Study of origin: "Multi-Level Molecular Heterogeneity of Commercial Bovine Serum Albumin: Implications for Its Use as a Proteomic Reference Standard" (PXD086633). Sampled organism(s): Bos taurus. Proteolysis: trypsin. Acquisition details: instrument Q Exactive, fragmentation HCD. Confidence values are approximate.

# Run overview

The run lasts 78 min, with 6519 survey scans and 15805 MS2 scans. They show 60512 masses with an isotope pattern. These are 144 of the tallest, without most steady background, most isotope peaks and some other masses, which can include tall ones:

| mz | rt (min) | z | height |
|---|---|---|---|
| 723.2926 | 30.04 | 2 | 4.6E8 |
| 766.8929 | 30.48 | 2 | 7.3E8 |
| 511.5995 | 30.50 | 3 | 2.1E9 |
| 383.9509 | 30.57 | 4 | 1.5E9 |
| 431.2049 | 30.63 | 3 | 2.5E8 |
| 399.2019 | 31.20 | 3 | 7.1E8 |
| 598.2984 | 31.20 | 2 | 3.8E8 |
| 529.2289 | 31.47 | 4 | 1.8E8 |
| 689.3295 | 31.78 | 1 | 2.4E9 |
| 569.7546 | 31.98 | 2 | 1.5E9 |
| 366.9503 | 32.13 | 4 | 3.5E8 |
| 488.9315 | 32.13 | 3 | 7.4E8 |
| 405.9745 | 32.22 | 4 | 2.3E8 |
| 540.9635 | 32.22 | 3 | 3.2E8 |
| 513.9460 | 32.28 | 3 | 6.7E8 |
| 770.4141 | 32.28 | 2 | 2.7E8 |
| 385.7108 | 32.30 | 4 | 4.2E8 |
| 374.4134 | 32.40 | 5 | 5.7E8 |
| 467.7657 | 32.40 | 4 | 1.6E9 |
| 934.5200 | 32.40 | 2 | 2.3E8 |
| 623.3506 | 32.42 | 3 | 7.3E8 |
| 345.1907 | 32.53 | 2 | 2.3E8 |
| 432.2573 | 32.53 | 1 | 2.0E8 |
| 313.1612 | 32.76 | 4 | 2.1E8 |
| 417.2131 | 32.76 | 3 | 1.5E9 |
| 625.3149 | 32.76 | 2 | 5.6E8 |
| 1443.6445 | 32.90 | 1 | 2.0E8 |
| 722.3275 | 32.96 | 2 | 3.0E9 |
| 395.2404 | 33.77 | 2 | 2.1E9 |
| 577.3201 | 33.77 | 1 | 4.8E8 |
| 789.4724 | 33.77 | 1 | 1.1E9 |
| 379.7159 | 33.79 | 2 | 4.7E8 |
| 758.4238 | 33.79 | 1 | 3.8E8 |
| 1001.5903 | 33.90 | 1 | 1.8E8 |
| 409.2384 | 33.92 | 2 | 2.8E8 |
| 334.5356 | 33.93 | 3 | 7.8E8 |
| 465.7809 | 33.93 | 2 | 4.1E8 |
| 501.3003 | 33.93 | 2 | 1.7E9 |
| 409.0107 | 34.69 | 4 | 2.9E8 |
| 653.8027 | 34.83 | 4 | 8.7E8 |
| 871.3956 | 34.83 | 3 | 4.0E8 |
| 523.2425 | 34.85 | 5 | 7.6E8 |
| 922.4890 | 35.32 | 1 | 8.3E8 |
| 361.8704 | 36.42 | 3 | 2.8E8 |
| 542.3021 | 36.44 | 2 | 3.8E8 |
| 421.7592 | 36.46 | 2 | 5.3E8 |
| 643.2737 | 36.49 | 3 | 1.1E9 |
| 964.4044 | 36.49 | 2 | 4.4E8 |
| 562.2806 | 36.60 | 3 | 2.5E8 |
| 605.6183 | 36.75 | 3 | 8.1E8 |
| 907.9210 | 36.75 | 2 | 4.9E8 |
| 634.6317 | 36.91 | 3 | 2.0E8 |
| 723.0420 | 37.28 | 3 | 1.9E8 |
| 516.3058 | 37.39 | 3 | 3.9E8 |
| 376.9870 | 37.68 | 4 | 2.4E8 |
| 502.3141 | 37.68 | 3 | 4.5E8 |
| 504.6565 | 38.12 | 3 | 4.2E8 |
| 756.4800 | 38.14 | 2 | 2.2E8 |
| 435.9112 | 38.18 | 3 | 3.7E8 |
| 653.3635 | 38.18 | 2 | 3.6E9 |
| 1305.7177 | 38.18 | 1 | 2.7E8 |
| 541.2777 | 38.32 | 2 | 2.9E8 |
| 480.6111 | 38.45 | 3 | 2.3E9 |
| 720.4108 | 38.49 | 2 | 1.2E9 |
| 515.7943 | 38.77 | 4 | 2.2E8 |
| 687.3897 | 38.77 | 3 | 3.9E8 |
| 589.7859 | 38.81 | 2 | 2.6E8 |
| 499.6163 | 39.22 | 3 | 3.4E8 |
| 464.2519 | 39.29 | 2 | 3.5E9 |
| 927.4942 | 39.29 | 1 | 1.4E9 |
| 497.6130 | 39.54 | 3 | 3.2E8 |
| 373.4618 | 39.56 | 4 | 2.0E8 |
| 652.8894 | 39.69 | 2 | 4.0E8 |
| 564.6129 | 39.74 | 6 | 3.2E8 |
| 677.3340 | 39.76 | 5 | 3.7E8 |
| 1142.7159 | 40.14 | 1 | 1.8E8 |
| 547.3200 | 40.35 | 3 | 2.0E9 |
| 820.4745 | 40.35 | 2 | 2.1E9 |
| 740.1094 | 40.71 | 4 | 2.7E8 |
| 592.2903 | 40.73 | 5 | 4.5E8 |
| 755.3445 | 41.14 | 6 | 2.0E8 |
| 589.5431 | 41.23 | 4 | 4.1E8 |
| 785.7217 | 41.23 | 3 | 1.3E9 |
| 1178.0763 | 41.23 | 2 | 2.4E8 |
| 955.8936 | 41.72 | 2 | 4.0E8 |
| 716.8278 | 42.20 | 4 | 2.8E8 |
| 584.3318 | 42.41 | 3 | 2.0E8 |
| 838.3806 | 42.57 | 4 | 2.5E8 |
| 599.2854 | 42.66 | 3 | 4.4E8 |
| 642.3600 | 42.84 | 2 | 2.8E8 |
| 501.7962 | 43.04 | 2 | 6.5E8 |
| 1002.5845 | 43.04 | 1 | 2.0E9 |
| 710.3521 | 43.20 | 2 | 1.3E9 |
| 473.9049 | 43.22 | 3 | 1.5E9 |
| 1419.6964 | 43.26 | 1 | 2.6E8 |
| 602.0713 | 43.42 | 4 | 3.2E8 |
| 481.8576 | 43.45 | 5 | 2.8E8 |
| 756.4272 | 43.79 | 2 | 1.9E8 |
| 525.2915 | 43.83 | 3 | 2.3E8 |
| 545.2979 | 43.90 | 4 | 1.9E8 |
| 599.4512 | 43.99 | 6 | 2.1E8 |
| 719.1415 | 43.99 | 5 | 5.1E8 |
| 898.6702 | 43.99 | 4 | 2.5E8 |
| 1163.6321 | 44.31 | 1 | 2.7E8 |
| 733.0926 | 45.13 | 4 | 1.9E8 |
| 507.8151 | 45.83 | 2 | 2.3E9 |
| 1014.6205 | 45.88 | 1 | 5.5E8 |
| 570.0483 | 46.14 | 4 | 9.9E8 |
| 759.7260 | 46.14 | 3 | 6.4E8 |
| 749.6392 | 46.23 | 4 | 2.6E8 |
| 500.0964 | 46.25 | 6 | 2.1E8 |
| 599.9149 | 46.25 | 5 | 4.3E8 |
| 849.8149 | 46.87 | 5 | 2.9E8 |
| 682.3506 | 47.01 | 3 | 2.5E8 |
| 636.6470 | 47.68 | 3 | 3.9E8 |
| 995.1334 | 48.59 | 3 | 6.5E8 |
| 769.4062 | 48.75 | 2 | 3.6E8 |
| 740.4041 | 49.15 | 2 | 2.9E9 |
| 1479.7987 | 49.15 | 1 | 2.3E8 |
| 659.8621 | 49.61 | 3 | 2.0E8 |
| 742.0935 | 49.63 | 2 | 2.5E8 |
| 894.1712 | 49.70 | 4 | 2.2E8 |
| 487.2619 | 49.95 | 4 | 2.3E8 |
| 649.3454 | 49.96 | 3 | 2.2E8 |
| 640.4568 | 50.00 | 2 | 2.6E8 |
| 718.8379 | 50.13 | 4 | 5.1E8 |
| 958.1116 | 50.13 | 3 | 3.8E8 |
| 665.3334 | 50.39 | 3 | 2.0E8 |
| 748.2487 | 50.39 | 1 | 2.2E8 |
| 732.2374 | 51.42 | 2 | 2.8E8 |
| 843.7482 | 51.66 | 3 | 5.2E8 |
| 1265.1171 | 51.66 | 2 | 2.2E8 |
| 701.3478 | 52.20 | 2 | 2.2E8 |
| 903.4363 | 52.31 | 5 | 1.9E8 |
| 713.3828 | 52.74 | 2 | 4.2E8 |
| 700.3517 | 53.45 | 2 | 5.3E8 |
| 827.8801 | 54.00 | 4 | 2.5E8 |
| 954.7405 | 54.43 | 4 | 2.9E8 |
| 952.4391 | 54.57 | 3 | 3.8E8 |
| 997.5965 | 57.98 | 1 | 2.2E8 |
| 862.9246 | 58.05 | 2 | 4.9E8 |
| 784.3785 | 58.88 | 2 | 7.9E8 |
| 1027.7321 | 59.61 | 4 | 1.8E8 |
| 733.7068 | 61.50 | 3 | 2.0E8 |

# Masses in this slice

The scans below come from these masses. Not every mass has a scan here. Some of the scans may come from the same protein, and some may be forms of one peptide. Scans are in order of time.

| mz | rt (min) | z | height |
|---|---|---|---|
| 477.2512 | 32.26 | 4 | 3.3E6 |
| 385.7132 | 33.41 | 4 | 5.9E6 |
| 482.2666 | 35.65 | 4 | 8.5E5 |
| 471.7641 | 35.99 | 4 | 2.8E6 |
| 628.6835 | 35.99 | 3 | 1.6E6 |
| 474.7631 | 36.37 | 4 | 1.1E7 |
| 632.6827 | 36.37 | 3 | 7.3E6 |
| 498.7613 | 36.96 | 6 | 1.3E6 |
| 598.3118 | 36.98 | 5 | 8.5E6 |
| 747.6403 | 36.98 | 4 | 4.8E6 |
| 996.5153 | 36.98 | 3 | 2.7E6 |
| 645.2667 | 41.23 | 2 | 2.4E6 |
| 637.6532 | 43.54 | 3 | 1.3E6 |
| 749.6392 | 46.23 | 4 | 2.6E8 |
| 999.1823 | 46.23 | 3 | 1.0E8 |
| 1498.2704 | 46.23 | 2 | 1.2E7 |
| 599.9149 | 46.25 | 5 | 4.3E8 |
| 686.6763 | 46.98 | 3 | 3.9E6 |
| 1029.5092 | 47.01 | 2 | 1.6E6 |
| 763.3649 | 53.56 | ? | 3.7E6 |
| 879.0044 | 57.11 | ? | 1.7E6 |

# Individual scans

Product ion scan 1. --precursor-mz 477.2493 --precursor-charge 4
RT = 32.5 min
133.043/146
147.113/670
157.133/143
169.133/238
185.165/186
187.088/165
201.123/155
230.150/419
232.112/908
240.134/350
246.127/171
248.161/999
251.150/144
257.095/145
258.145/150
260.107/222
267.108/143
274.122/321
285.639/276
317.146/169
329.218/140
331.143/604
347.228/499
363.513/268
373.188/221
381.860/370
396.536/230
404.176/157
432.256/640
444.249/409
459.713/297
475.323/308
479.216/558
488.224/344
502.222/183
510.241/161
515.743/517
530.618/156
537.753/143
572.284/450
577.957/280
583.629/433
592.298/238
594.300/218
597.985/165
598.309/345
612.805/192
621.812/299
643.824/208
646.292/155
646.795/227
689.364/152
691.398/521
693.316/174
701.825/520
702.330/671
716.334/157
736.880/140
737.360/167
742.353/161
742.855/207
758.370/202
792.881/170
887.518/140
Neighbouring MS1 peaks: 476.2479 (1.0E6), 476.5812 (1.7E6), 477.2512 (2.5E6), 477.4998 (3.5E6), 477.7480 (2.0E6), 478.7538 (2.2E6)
Best match: LC[Carbamidomethyl]VLHEKTPVSEKVTK plus a calcium ion in place of two protons (+37.947 Da), site not determined
Confidence in the match: very likely
Fragment annotation: 147.113 -> y1, 248.161 -> y2, 347.228 -> y3, 475.323 -> y4, 691.398 -> y6, 887.518 -> y8, 598.309 -> y15 3+, 274.122 -> b2, 373.188 -> b3, 459.713 -> b7 2+, 510.241 -> b8 2+, 716.334 -> b12 2+, 230.150 -> y2-H2O, 329.218 -> y3-H2O, 246.127 -> a2, 133.043 -> imm(C(cam))

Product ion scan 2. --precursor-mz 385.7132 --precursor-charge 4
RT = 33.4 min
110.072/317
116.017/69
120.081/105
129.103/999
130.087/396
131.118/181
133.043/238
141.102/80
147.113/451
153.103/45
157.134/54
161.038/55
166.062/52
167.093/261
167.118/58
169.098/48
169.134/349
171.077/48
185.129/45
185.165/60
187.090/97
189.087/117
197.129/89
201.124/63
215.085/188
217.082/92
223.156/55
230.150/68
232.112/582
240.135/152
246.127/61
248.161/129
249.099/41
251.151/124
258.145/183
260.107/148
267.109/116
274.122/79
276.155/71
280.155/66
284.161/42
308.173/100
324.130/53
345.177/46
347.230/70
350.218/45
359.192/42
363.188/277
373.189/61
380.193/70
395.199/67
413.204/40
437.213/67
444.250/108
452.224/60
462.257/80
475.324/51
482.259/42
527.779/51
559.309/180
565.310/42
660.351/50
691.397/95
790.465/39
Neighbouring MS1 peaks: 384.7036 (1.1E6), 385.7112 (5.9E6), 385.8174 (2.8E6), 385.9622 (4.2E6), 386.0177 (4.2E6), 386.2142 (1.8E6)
Relative to scan 1, this peptide measures about 366.14 Da lighter. The peaks in common include scan 1's b2, b3 and y1.
Best match: LC[Carbamidomethyl]VLHEKTPVSEK
Confidence in the match: near certain
Fragment annotation: 147.113 -> y1, 276.155 -> y2, 363.188 -> y3, 462.257 -> y4, 559.309 -> y5, 280.155 -> y5 2+, 660.351 -> y6, 527.779 -> y9 2+, 274.122 -> b2, 373.189 -> b3, 129.103 -> y1-H2O, 130.087 -> y1-NH3, 258.145 -> y2-H2O, 345.177 -> y3-H2O, 444.250 -> y4-H2O, 482.259 -> b8-H2O 2+, 246.127 -> a2, 284.161 -> int PVS, 350.218 -> int VLH, 359.192 -> int EKT, 380.193 -> int LHE, 413.204 -> int PVSE, 110.072 -> imm(H), 133.043 -> imm(C(cam))

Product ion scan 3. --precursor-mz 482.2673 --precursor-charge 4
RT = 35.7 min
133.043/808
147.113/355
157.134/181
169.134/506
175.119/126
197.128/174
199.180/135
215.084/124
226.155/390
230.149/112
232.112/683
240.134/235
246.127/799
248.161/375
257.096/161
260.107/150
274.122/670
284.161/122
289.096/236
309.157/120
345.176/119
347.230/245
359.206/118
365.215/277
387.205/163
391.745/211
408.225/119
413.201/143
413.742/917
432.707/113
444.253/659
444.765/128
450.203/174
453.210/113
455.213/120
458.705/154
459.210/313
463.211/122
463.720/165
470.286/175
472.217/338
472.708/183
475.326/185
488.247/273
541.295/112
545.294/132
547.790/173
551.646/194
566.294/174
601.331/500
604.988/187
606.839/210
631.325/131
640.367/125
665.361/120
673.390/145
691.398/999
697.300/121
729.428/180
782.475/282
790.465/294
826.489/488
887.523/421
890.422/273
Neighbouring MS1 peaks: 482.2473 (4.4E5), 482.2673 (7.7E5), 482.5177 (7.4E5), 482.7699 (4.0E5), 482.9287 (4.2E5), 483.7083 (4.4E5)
Compared with scan 1, the neutral mass is about 20.07 Da heavier. Recurring here: that scan's b2, y1, y2, y3, y4, y6 and y8. Shifted by that mass, divided by the ion's charge: that scan's y15 3+ to 604.988.
Best match: LC[Carbamidomethyl]VLHEK[Carboxymethyl]TPVSEKVTK
Confidence in the match: likely
Fragment annotation: 147.113 -> y1, 248.161 -> y2, 347.230 -> y3, 475.326 -> y4, 691.398 -> y6, 790.465 -> y7, 887.523 -> y8, 551.646 -> y14 3+, 604.988 -> y15 3+, 274.122 -> b2, 230.149 -> y2-H2O, 673.390 -> y6-H2O, 246.127 -> a2, 284.161 -> int PVS, 345.176 -> int SEK, 413.201 -> int PVSE, 453.210 -> int HEK[Carboxymethyl], 541.295 -> int PVSEK, 566.294 -> int LHEK[Carboxymethyl], 640.367 -> int PVSEKV, 133.043 -> imm(C(cam))

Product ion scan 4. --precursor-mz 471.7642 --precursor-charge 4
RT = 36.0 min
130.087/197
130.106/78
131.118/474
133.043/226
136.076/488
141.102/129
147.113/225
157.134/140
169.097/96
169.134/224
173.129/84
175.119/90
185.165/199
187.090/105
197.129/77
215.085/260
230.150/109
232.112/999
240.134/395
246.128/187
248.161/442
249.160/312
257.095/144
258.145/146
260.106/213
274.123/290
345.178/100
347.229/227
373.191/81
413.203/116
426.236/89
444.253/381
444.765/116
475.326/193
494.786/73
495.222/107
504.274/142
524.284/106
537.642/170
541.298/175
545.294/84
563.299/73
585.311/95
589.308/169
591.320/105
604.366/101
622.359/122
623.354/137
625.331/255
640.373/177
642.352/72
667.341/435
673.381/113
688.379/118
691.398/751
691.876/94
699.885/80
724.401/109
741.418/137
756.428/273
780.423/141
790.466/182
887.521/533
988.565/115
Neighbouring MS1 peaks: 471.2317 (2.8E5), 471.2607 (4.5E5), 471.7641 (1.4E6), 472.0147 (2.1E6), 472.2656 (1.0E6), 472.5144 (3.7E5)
Against scan 1, this peptide measures about 21.94 Da lighter. Recurring here: that scan's b2, b3, y1, y2, y3, y4, y6 and y8.
Best match: LC[Carbamidomethyl]VLH[Oxidation]EKTPVSEKVTK
Confidence in the match: likely
Fragment annotation: 147.113 -> y1, 248.161 -> y2, 347.229 -> y3, 475.326 -> y4, 604.366 -> y5, 691.398 -> y6, 790.466 -> y7, 887.521 -> y8, 988.565 -> y9, 494.786 -> y9 2+, 623.354 -> y11 2+, 699.885 -> y12 2+, 756.428 -> y13 2+, 537.642 -> y14 3+, 274.123 -> b2, 373.191 -> b3, 130.087 -> y1-NH3, 230.150 -> y2-H2O, 673.381 -> y6-H2O, 246.128 -> a2, 345.178 -> int SEK, 413.203 -> int PVSE, 524.284 -> int LH[Oxidation]EK, 541.298 -> int PVSEK, 133.043 -> imm(C(cam))

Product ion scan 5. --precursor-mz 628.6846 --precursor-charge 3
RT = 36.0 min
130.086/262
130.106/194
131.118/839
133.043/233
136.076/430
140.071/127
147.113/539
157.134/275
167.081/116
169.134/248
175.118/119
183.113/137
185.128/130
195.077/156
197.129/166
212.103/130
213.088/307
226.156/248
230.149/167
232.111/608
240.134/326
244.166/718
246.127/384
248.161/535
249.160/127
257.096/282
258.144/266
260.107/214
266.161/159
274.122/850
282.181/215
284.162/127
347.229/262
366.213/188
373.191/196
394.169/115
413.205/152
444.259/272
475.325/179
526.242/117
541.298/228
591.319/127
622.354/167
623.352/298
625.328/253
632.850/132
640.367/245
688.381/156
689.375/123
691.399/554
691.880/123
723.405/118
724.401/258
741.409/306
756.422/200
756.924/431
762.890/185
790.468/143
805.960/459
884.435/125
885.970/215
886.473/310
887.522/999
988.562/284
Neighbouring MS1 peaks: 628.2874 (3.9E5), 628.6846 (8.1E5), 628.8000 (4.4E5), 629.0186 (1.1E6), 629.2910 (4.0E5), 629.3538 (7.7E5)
Compared with scan 1, this peptide measures about 21.94 Da lighter. The peaks in common include scan 1's b2, b3, y1, y2, y3, y4, y6 and y8.
Best match: LC[Carbamidomethyl]VLH[Oxidation]EKTPVSEKVTK
Confidence in the match: likely
Fragment annotation: 147.113 -> y1, 248.161 -> y2, 347.229 -> y3, 475.325 -> y4, 691.399 -> y6, 790.468 -> y7, 887.522 -> y8, 444.259 -> y8 2+, 988.562 -> y9, 623.352 -> y11 2+, 756.422 -> y13 2+, 805.960 -> y14 2+, 885.970 -> y15 2+, 274.122 -> b2, 373.191 -> b3, 130.086 -> y1-NH3, 230.149 -> y2-H2O, 246.127 -> a2, 284.162 -> int PVS, 366.213 -> int VLH[Oxidation], 413.205 -> int PVSE, 526.242 -> int C[Carbamidomethyl]VLH[Oxidation], 541.298 -> int PVSEK, 640.367 -> int PVSEKV, 133.043 -> imm(C(cam)), 886.473 -> y15 2+ isotope

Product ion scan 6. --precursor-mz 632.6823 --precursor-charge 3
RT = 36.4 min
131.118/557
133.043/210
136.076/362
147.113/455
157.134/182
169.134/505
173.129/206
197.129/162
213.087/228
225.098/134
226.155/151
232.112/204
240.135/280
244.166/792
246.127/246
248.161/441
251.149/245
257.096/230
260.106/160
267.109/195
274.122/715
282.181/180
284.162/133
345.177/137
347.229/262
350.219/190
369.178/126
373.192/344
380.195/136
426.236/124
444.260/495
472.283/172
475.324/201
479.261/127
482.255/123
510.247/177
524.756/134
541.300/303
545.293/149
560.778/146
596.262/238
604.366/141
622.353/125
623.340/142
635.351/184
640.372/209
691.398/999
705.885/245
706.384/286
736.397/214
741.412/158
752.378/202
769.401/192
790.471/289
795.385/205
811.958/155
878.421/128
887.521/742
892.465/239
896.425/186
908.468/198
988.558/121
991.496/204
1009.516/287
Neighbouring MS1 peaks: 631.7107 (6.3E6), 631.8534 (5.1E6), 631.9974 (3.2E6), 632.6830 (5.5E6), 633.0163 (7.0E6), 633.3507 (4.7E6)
Relative to scan 1, the neutral mass is about 9.94 Da lighter. Shared peaks include that scan's b2, b3, y1, y2, y3, y4, y6 and y8.
Best match: LC[Carbamidomethyl]VLHEK[Formyl]TPVSEKVTK
Confidence in the match: very likely
Fragment annotation: 147.113 -> y1, 248.161 -> y2, 347.229 -> y3, 475.324 -> y4, 604.366 -> y5, 691.398 -> y6, 790.471 -> y7, 887.521 -> y8, 444.260 -> y8 2+, 988.558 -> y9, 705.885 -> y12 2+, 811.958 -> y14 2+, 274.122 -> b2, 373.192 -> b3, 623.340 -> b5, 752.378 -> b6, 908.468 -> b7, 1009.516 -> b8, 991.496 -> b8-H2O, 246.127 -> a2, 169.134 -> int PV-CO, 197.129 -> int PV, 232.112 -> int C[Carbamidomethyl]V-CO, 251.149 -> int LH, 260.106 -> int C[Carbamidomethyl]V, 267.109 -> int HE, 284.162 -> int PVS, 345.177 -> int SEK, 350.219 -> int VLH, 380.195 -> int LHE, 479.261 -> int VLHE, 510.247 -> int C[Carbamidomethyl]VLH, 541.300 -> int PVSEK, 640.372 -> int PVSEKV, 133.043 -> imm(C(cam)), 706.384 -> y12 2+ isotope

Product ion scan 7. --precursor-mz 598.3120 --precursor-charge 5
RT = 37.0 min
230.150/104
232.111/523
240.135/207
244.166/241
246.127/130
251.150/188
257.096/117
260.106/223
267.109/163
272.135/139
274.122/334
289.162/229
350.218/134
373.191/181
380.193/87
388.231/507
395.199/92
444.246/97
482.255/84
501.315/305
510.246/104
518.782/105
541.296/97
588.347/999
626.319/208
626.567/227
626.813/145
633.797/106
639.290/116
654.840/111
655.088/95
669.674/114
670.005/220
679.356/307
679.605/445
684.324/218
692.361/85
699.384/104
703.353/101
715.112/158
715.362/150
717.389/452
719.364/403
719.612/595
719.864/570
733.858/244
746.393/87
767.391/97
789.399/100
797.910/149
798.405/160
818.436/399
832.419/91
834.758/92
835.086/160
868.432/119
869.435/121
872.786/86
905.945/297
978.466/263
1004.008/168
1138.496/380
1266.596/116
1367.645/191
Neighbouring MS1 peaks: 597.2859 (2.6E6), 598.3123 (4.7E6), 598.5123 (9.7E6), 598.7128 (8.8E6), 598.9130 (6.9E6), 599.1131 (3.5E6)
Against scan 2, the neutral mass is about 1447.70 Da heavier. The peaks in common include that scan's b2 and b3. Moved by the same mass, divided by the ion's charge: that scan's y5 2+ to 1004.008 (y17 2+ here).
Best match: LC[Carbamidomethyl]VLHEKTPVSEKVTKC[Carbamidomethyl]C[Carbamidomethyl]TESLVNR
Confidence in the match: near certain
Fragment annotation: 289.162 -> y2, 388.231 -> y3, 501.315 -> y4, 588.347 -> y5, 717.389 -> y6, 818.436 -> y7, 978.466 -> y8, 1138.496 -> y9, 1266.596 -> y10, 633.797 -> y10 2+, 1367.645 -> y11, 684.324 -> y11 2+, 733.858 -> y12 2+, 797.910 -> y13 2+, 905.945 -> y15 2+, 1004.008 -> y17 2+, 669.674 -> y17 3+, 703.353 -> y18 3+, 834.758 -> y21 3+, 274.122 -> b2, 373.191 -> b3, 272.135 -> y2-NH3, 699.384 -> y6-H2O, 789.399 -> y13-NH3 2+, 482.255 -> b8-H2O 2+, 246.127 -> a2, 230.150 -> int KT, 232.111 -> int C[Carbamidomethyl]V-CO, 251.150 -> int LH, 260.106 -> int C[Carbamidomethyl]V, 267.109 -> int HE, 350.218 -> int VLH, 380.193 -> int LHE, 444.246 -> int VSEK, 510.246 -> int C[Carbamidomethyl]VLH, 541.296 -> int PVSEK, 670.005 -> y17 3+ isotope, 798.405 -> y13 2+ isotope, 835.086 -> y21 3+ isotope

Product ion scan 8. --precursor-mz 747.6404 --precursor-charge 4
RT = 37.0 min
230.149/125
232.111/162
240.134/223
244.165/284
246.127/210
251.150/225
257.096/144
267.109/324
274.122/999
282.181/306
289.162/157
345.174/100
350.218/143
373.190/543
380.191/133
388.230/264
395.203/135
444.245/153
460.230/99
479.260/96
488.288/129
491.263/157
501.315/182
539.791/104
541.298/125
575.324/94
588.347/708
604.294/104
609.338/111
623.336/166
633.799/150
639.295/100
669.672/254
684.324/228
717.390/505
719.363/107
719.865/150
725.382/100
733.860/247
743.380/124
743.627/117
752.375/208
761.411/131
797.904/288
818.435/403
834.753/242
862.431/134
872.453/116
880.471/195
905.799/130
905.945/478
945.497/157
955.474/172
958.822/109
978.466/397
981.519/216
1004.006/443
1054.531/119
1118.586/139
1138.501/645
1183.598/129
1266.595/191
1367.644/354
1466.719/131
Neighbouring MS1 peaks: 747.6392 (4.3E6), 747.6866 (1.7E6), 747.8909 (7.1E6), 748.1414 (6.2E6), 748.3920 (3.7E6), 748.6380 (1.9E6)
Same neutral mass as scan 7, at another charge and at about the same time. Recurring here: that scan's y11, y11 2+, y12 2+, y13 2+, y15 2+, y17 2+, y17 3+ and y21 3+.
Best match: LC[Carbamidomethyl]VLHEKTPVSEKVTKC[Carbamidomethyl]C[Carbamidomethyl]TESLVNR
Confidence in the match: very likely
Fragment annotation: 289.162 -> y2, 388.230 -> y3, 501.315 -> y4, 588.347 -> y5, 717.390 -> y6, 818.435 -> y7, 978.466 -> y8, 1138.501 -> y9, 1266.595 -> y10, 633.799 -> y10 2+, 1367.644 -> y11, 684.324 -> y11 2+, 1466.719 -> y12, 733.860 -> y12 2+, 797.904 -> y13 2+, 862.431 -> y14 2+, 905.945 -> y15 2+, 604.294 -> y15 3+, 955.474 -> y16 2+, 1004.006 -> y17 2+, 669.672 -> y17 3+, 1054.531 -> y18 2+, 1118.586 -> y19 2+, 834.753 -> y21 3+, 872.453 -> y22 3+, 958.822 -> y24 3+, 719.363 -> y24 4+, 274.122 -> b2, 373.190 -> b3, 623.336 -> b5, 752.375 -> b6, 880.471 -> b7, 981.519 -> b8, 491.263 -> b8 2+, 539.791 -> b9 2+, 761.411 -> b13 2+, 246.127 -> a2, 743.380 -> parent-NH3 4+, 230.149 -> int KT, 251.150 -> int LH, 267.109 -> int HE, 350.218 -> int VLH, 380.191 -> int LHE, 395.203 -> int HEK, 444.245 -> int VSEK, 479.260 -> int VLHE, 541.298 -> int PVSEK, 743.627 -> parent-NH3 4+ isotope

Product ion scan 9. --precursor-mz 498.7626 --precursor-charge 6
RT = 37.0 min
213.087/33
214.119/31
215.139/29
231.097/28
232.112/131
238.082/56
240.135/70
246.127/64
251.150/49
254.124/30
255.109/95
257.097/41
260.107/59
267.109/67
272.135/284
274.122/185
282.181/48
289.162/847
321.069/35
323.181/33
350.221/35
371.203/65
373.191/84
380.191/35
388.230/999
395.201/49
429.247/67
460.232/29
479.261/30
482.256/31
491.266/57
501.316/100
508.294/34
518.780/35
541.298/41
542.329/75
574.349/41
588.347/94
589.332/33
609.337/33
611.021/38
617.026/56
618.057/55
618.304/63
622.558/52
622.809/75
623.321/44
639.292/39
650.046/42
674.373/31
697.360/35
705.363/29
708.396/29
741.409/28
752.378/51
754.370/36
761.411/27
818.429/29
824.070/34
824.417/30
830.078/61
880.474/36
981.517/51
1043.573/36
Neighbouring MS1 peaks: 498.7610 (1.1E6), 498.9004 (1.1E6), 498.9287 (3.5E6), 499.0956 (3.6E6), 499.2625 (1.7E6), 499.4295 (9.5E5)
The same neutral mass as scan 8, in a different charge state and at about the same time. Recurring here: that scan's b8, b8 2+, b13 2+, y2, y3, y4, y5 and y7.
Best match: LC[Carbamidomethyl]VLHEKTPVSEKVTKC[Carbamidomethyl]C[Carbamidomethyl]TESLVNR
Confidence in the match: near certain
Fragment annotation: 289.162 -> y2, 388.230 -> y3, 501.316 -> y4, 588.347 -> y5, 818.429 -> y7, 274.122 -> b2, 373.191 -> b3, 752.378 -> b6, 880.474 -> b7, 981.517 -> b8, 491.266 -> b8 2+, 589.332 -> b10 2+, 697.360 -> b12 2+, 761.411 -> b13 2+, 272.135 -> y2-NH3, 371.203 -> y3-NH3, 482.256 -> b8-H2O 2+, 246.127 -> a2, 213.087 -> int TE-H2O, 214.119 -> int VN, 231.097 -> int TE, 232.112 -> int C[Carbamidomethyl]V-CO, 251.150 -> int LH, 260.107 -> int C[Carbamidomethyl]V, 267.109 -> int HE, 321.069 -> int C[Carbamidomethyl]C[Carbamidomethyl], 350.221 -> int VLH, 380.191 -> int LHE, 479.261 -> int VLHE, 541.298 -> int PVSEK

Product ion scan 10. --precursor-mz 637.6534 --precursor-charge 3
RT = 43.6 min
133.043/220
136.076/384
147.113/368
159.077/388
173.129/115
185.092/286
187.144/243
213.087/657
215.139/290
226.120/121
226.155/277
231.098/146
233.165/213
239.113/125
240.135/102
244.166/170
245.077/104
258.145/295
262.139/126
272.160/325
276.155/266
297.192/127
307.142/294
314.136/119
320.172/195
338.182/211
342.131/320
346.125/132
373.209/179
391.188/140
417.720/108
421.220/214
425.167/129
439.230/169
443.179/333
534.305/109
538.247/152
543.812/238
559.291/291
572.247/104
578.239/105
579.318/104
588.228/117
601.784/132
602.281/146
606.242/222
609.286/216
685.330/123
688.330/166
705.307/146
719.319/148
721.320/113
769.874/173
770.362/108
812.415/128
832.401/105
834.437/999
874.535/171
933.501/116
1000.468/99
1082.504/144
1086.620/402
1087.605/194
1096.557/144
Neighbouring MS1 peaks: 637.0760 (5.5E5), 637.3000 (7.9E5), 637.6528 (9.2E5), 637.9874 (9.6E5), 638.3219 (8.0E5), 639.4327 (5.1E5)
Best match: SALTPDETYVPKAFDEK
Confidence in the match: near certain
Fragment annotation: 147.113 -> y1, 276.155 -> y2, 391.188 -> y3, 538.247 -> y4, 609.286 -> y5, 834.437 -> y7, 417.720 -> y7 2+, 933.501 -> y8, 1096.557 -> y9, 769.874 -> y13 2+, 159.077 -> b2, 272.160 -> b3, 373.209 -> b4, 258.145 -> y2-H2O, 244.166 -> a3, 297.192 -> int PKA, 314.136 -> int TPD, 342.131 -> int PDE, 346.125 -> int DET, 443.179 -> int TPDE, 559.291 -> int PKAFD, 606.242 -> int PDETY, 688.330 -> int PKAFDE, 705.307 -> int PDETYV, 136.076 -> imm(Y)

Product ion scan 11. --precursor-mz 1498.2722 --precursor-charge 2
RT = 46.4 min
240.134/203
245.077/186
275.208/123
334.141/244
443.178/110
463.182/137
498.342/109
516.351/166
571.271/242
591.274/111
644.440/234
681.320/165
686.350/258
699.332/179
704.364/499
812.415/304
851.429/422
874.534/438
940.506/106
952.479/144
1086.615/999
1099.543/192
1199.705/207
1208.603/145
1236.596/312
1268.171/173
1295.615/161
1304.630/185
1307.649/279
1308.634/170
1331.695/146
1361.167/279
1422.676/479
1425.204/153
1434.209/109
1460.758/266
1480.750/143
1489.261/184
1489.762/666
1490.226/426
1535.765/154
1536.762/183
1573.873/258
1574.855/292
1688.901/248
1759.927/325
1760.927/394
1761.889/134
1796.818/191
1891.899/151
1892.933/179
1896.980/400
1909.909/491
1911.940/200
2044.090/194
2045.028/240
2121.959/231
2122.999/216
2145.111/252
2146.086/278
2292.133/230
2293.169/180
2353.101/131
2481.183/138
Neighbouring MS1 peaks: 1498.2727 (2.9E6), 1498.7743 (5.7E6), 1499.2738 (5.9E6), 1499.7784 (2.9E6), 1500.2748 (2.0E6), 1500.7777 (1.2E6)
Best match: AFDEKLFTFHADIC[Carbamidomethyl]TLPDTEKQIKK
Confidence in the match: near certain
Fragment annotation: 275.208 -> y2, 516.351 -> y4, 644.440 -> y5, 874.534 -> y7, 1086.615 -> y9, 1199.705 -> y10, 1460.758 -> y12, 1573.873 -> y13, 1688.901 -> y14, 1759.927 -> y15, 1896.980 -> y16, 2044.090 -> y17, 2145.111 -> y18, 2292.133 -> y19, 1331.695 -> y22 2+, 334.141 -> b3, 463.182 -> b4, 591.274 -> b5, 704.364 -> b6, 851.429 -> b7, 952.479 -> b8, 1099.543 -> b9, 1236.596 -> b10, 1307.649 -> b11, 1422.676 -> b12, 1535.765 -> b13, 1796.818 -> b15, 1909.909 -> b16, 2121.959 -> b18, 1304.630 -> b22 2+, 1361.167 -> b23 2+, 1425.204 -> b24 2+, 498.342 -> y4-H2O, 686.350 -> b6-H2O, 1891.899 -> b16-H2O, 1295.615 -> b22-H2O 2+, 1208.603 -> a10, 1489.261 -> parent-H2O 2+, 1489.762 -> parent-NH3 2+, 245.077 -> int DE, 443.178 -> int PDTE, 571.271 -> int PDTEK, 699.332 -> int PDTEKQ, 1536.762 -> b13 isotope, 1760.927 -> y15 isotope

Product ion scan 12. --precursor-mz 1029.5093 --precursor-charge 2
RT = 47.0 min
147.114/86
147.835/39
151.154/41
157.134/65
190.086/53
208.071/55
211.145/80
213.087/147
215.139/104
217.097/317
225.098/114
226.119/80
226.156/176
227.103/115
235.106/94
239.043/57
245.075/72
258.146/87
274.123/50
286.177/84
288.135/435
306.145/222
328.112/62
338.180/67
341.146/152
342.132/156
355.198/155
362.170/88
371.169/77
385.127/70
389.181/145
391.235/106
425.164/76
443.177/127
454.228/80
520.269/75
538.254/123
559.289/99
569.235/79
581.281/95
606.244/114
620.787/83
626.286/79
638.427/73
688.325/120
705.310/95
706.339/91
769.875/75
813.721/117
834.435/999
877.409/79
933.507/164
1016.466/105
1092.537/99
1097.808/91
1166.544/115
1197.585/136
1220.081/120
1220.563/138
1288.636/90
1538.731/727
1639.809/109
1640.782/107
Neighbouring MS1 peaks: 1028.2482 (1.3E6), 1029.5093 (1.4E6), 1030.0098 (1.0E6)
Relative to scan 10, this peptide measures about 147.07 Da heavier. Shared peaks include scan 10's y1, y4, y7, y8 and y13 2+. Shifted by that mass: scan 10's b2 to 306.145 (b3 here), b4 to 520.269 (b5 here).
Best match: FSALTPDETYVPKAFDEK
Confidence in the match: very likely
Fragment annotation: 147.114 -> y1, 538.254 -> y4, 834.435 -> y7, 933.507 -> y8, 1538.731 -> y13, 769.875 -> y13 2+, 1639.809 -> y14, 235.106 -> b2, 306.145 -> b3, 520.269 -> b5, 258.146 -> y2-H2O, 217.097 -> b2-H2O, 288.135 -> b3-H2O, 213.087 -> int PD, 215.139 -> int LT, 226.156 -> int PK, 245.075 -> int DE, 286.177 -> int ALT, 342.132 -> int PDE, 443.177 -> int TPDE, 559.289 -> int PKAFD, 606.244 -> int PDETY, 705.310 -> int PDETYV

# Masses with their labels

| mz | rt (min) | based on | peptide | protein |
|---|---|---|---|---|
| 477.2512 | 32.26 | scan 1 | LC[Carbamidomethyl]VLHEKTPVSEKVTK with a calcium ion in place of two protons (+37.947 Da) (unlocalised) | ALB |
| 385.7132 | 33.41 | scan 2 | LC[Carbamidomethyl]VLHEKTPVSEK | ALB |
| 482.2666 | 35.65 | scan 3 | LC[Carbamidomethyl]VLHEK[Carboxymethyl]TPVSEKVTK (uncertain) | ALB, if the peptide is right |
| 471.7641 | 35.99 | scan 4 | LC[Carbamidomethyl]VLH[Oxidation]EKTPVSEKVTK (uncertain) | ALB, if the peptide is right |
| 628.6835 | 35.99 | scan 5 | LC[Carbamidomethyl]VLH[Oxidation]EKTPVSEKVTK (uncertain) | ALB, if the peptide is right |
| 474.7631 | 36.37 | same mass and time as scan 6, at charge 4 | LC[Carbamidomethyl]VLHEK[Formyl]TPVSEKVTK | ALB |
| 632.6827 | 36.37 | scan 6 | LC[Carbamidomethyl]VLHEK[Formyl]TPVSEKVTK | ALB |
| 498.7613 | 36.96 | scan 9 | LC[Carbamidomethyl]VLHEKTPVSEKVTKC[Carbamidomethyl]C[Carbamidomethyl]TESLVNR | ALB |
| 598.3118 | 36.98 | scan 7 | LC[Carbamidomethyl]VLHEKTPVSEKVTKC[Carbamidomethyl]C[Carbamidomethyl]TESLVNR | ALB |
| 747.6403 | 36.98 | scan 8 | LC[Carbamidomethyl]VLHEKTPVSEKVTKC[Carbamidomethyl]C[Carbamidomethyl]TESLVNR | ALB |
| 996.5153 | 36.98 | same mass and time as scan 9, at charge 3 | LC[Carbamidomethyl]VLHEKTPVSEKVTKC[Carbamidomethyl]C[Carbamidomethyl]TESLVNR | ALB |
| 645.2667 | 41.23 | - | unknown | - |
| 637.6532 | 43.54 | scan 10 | SALTPDETYVPKAFDEK | ALB |
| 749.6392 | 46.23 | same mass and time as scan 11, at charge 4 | AFDEKLFTFHADIC[Carbamidomethyl]TLPDTEKQIKK | ALB |
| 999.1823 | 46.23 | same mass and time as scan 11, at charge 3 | AFDEKLFTFHADIC[Carbamidomethyl]TLPDTEKQIKK | ALB |
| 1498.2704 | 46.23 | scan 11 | AFDEKLFTFHADIC[Carbamidomethyl]TLPDTEKQIKK | ALB |
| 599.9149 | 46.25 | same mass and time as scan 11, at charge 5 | AFDEKLFTFHADIC[Carbamidomethyl]TLPDTEKQIKK | ALB |
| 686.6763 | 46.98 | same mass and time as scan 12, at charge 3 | FSALTPDETYVPKAFDEK | ALB |
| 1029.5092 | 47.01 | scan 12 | FSALTPDETYVPKAFDEK | ALB |
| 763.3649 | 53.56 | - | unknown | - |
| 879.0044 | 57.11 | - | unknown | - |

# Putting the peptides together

- Scans 1, 2, 6, 7, 8, 9, 10, 11 and 12: 6 peptides of Albumin (ALB, P02769). These scans cover residues 483-507 and 511-548 of its 607 residues. Scans 3, 4 and 5 may belong here too.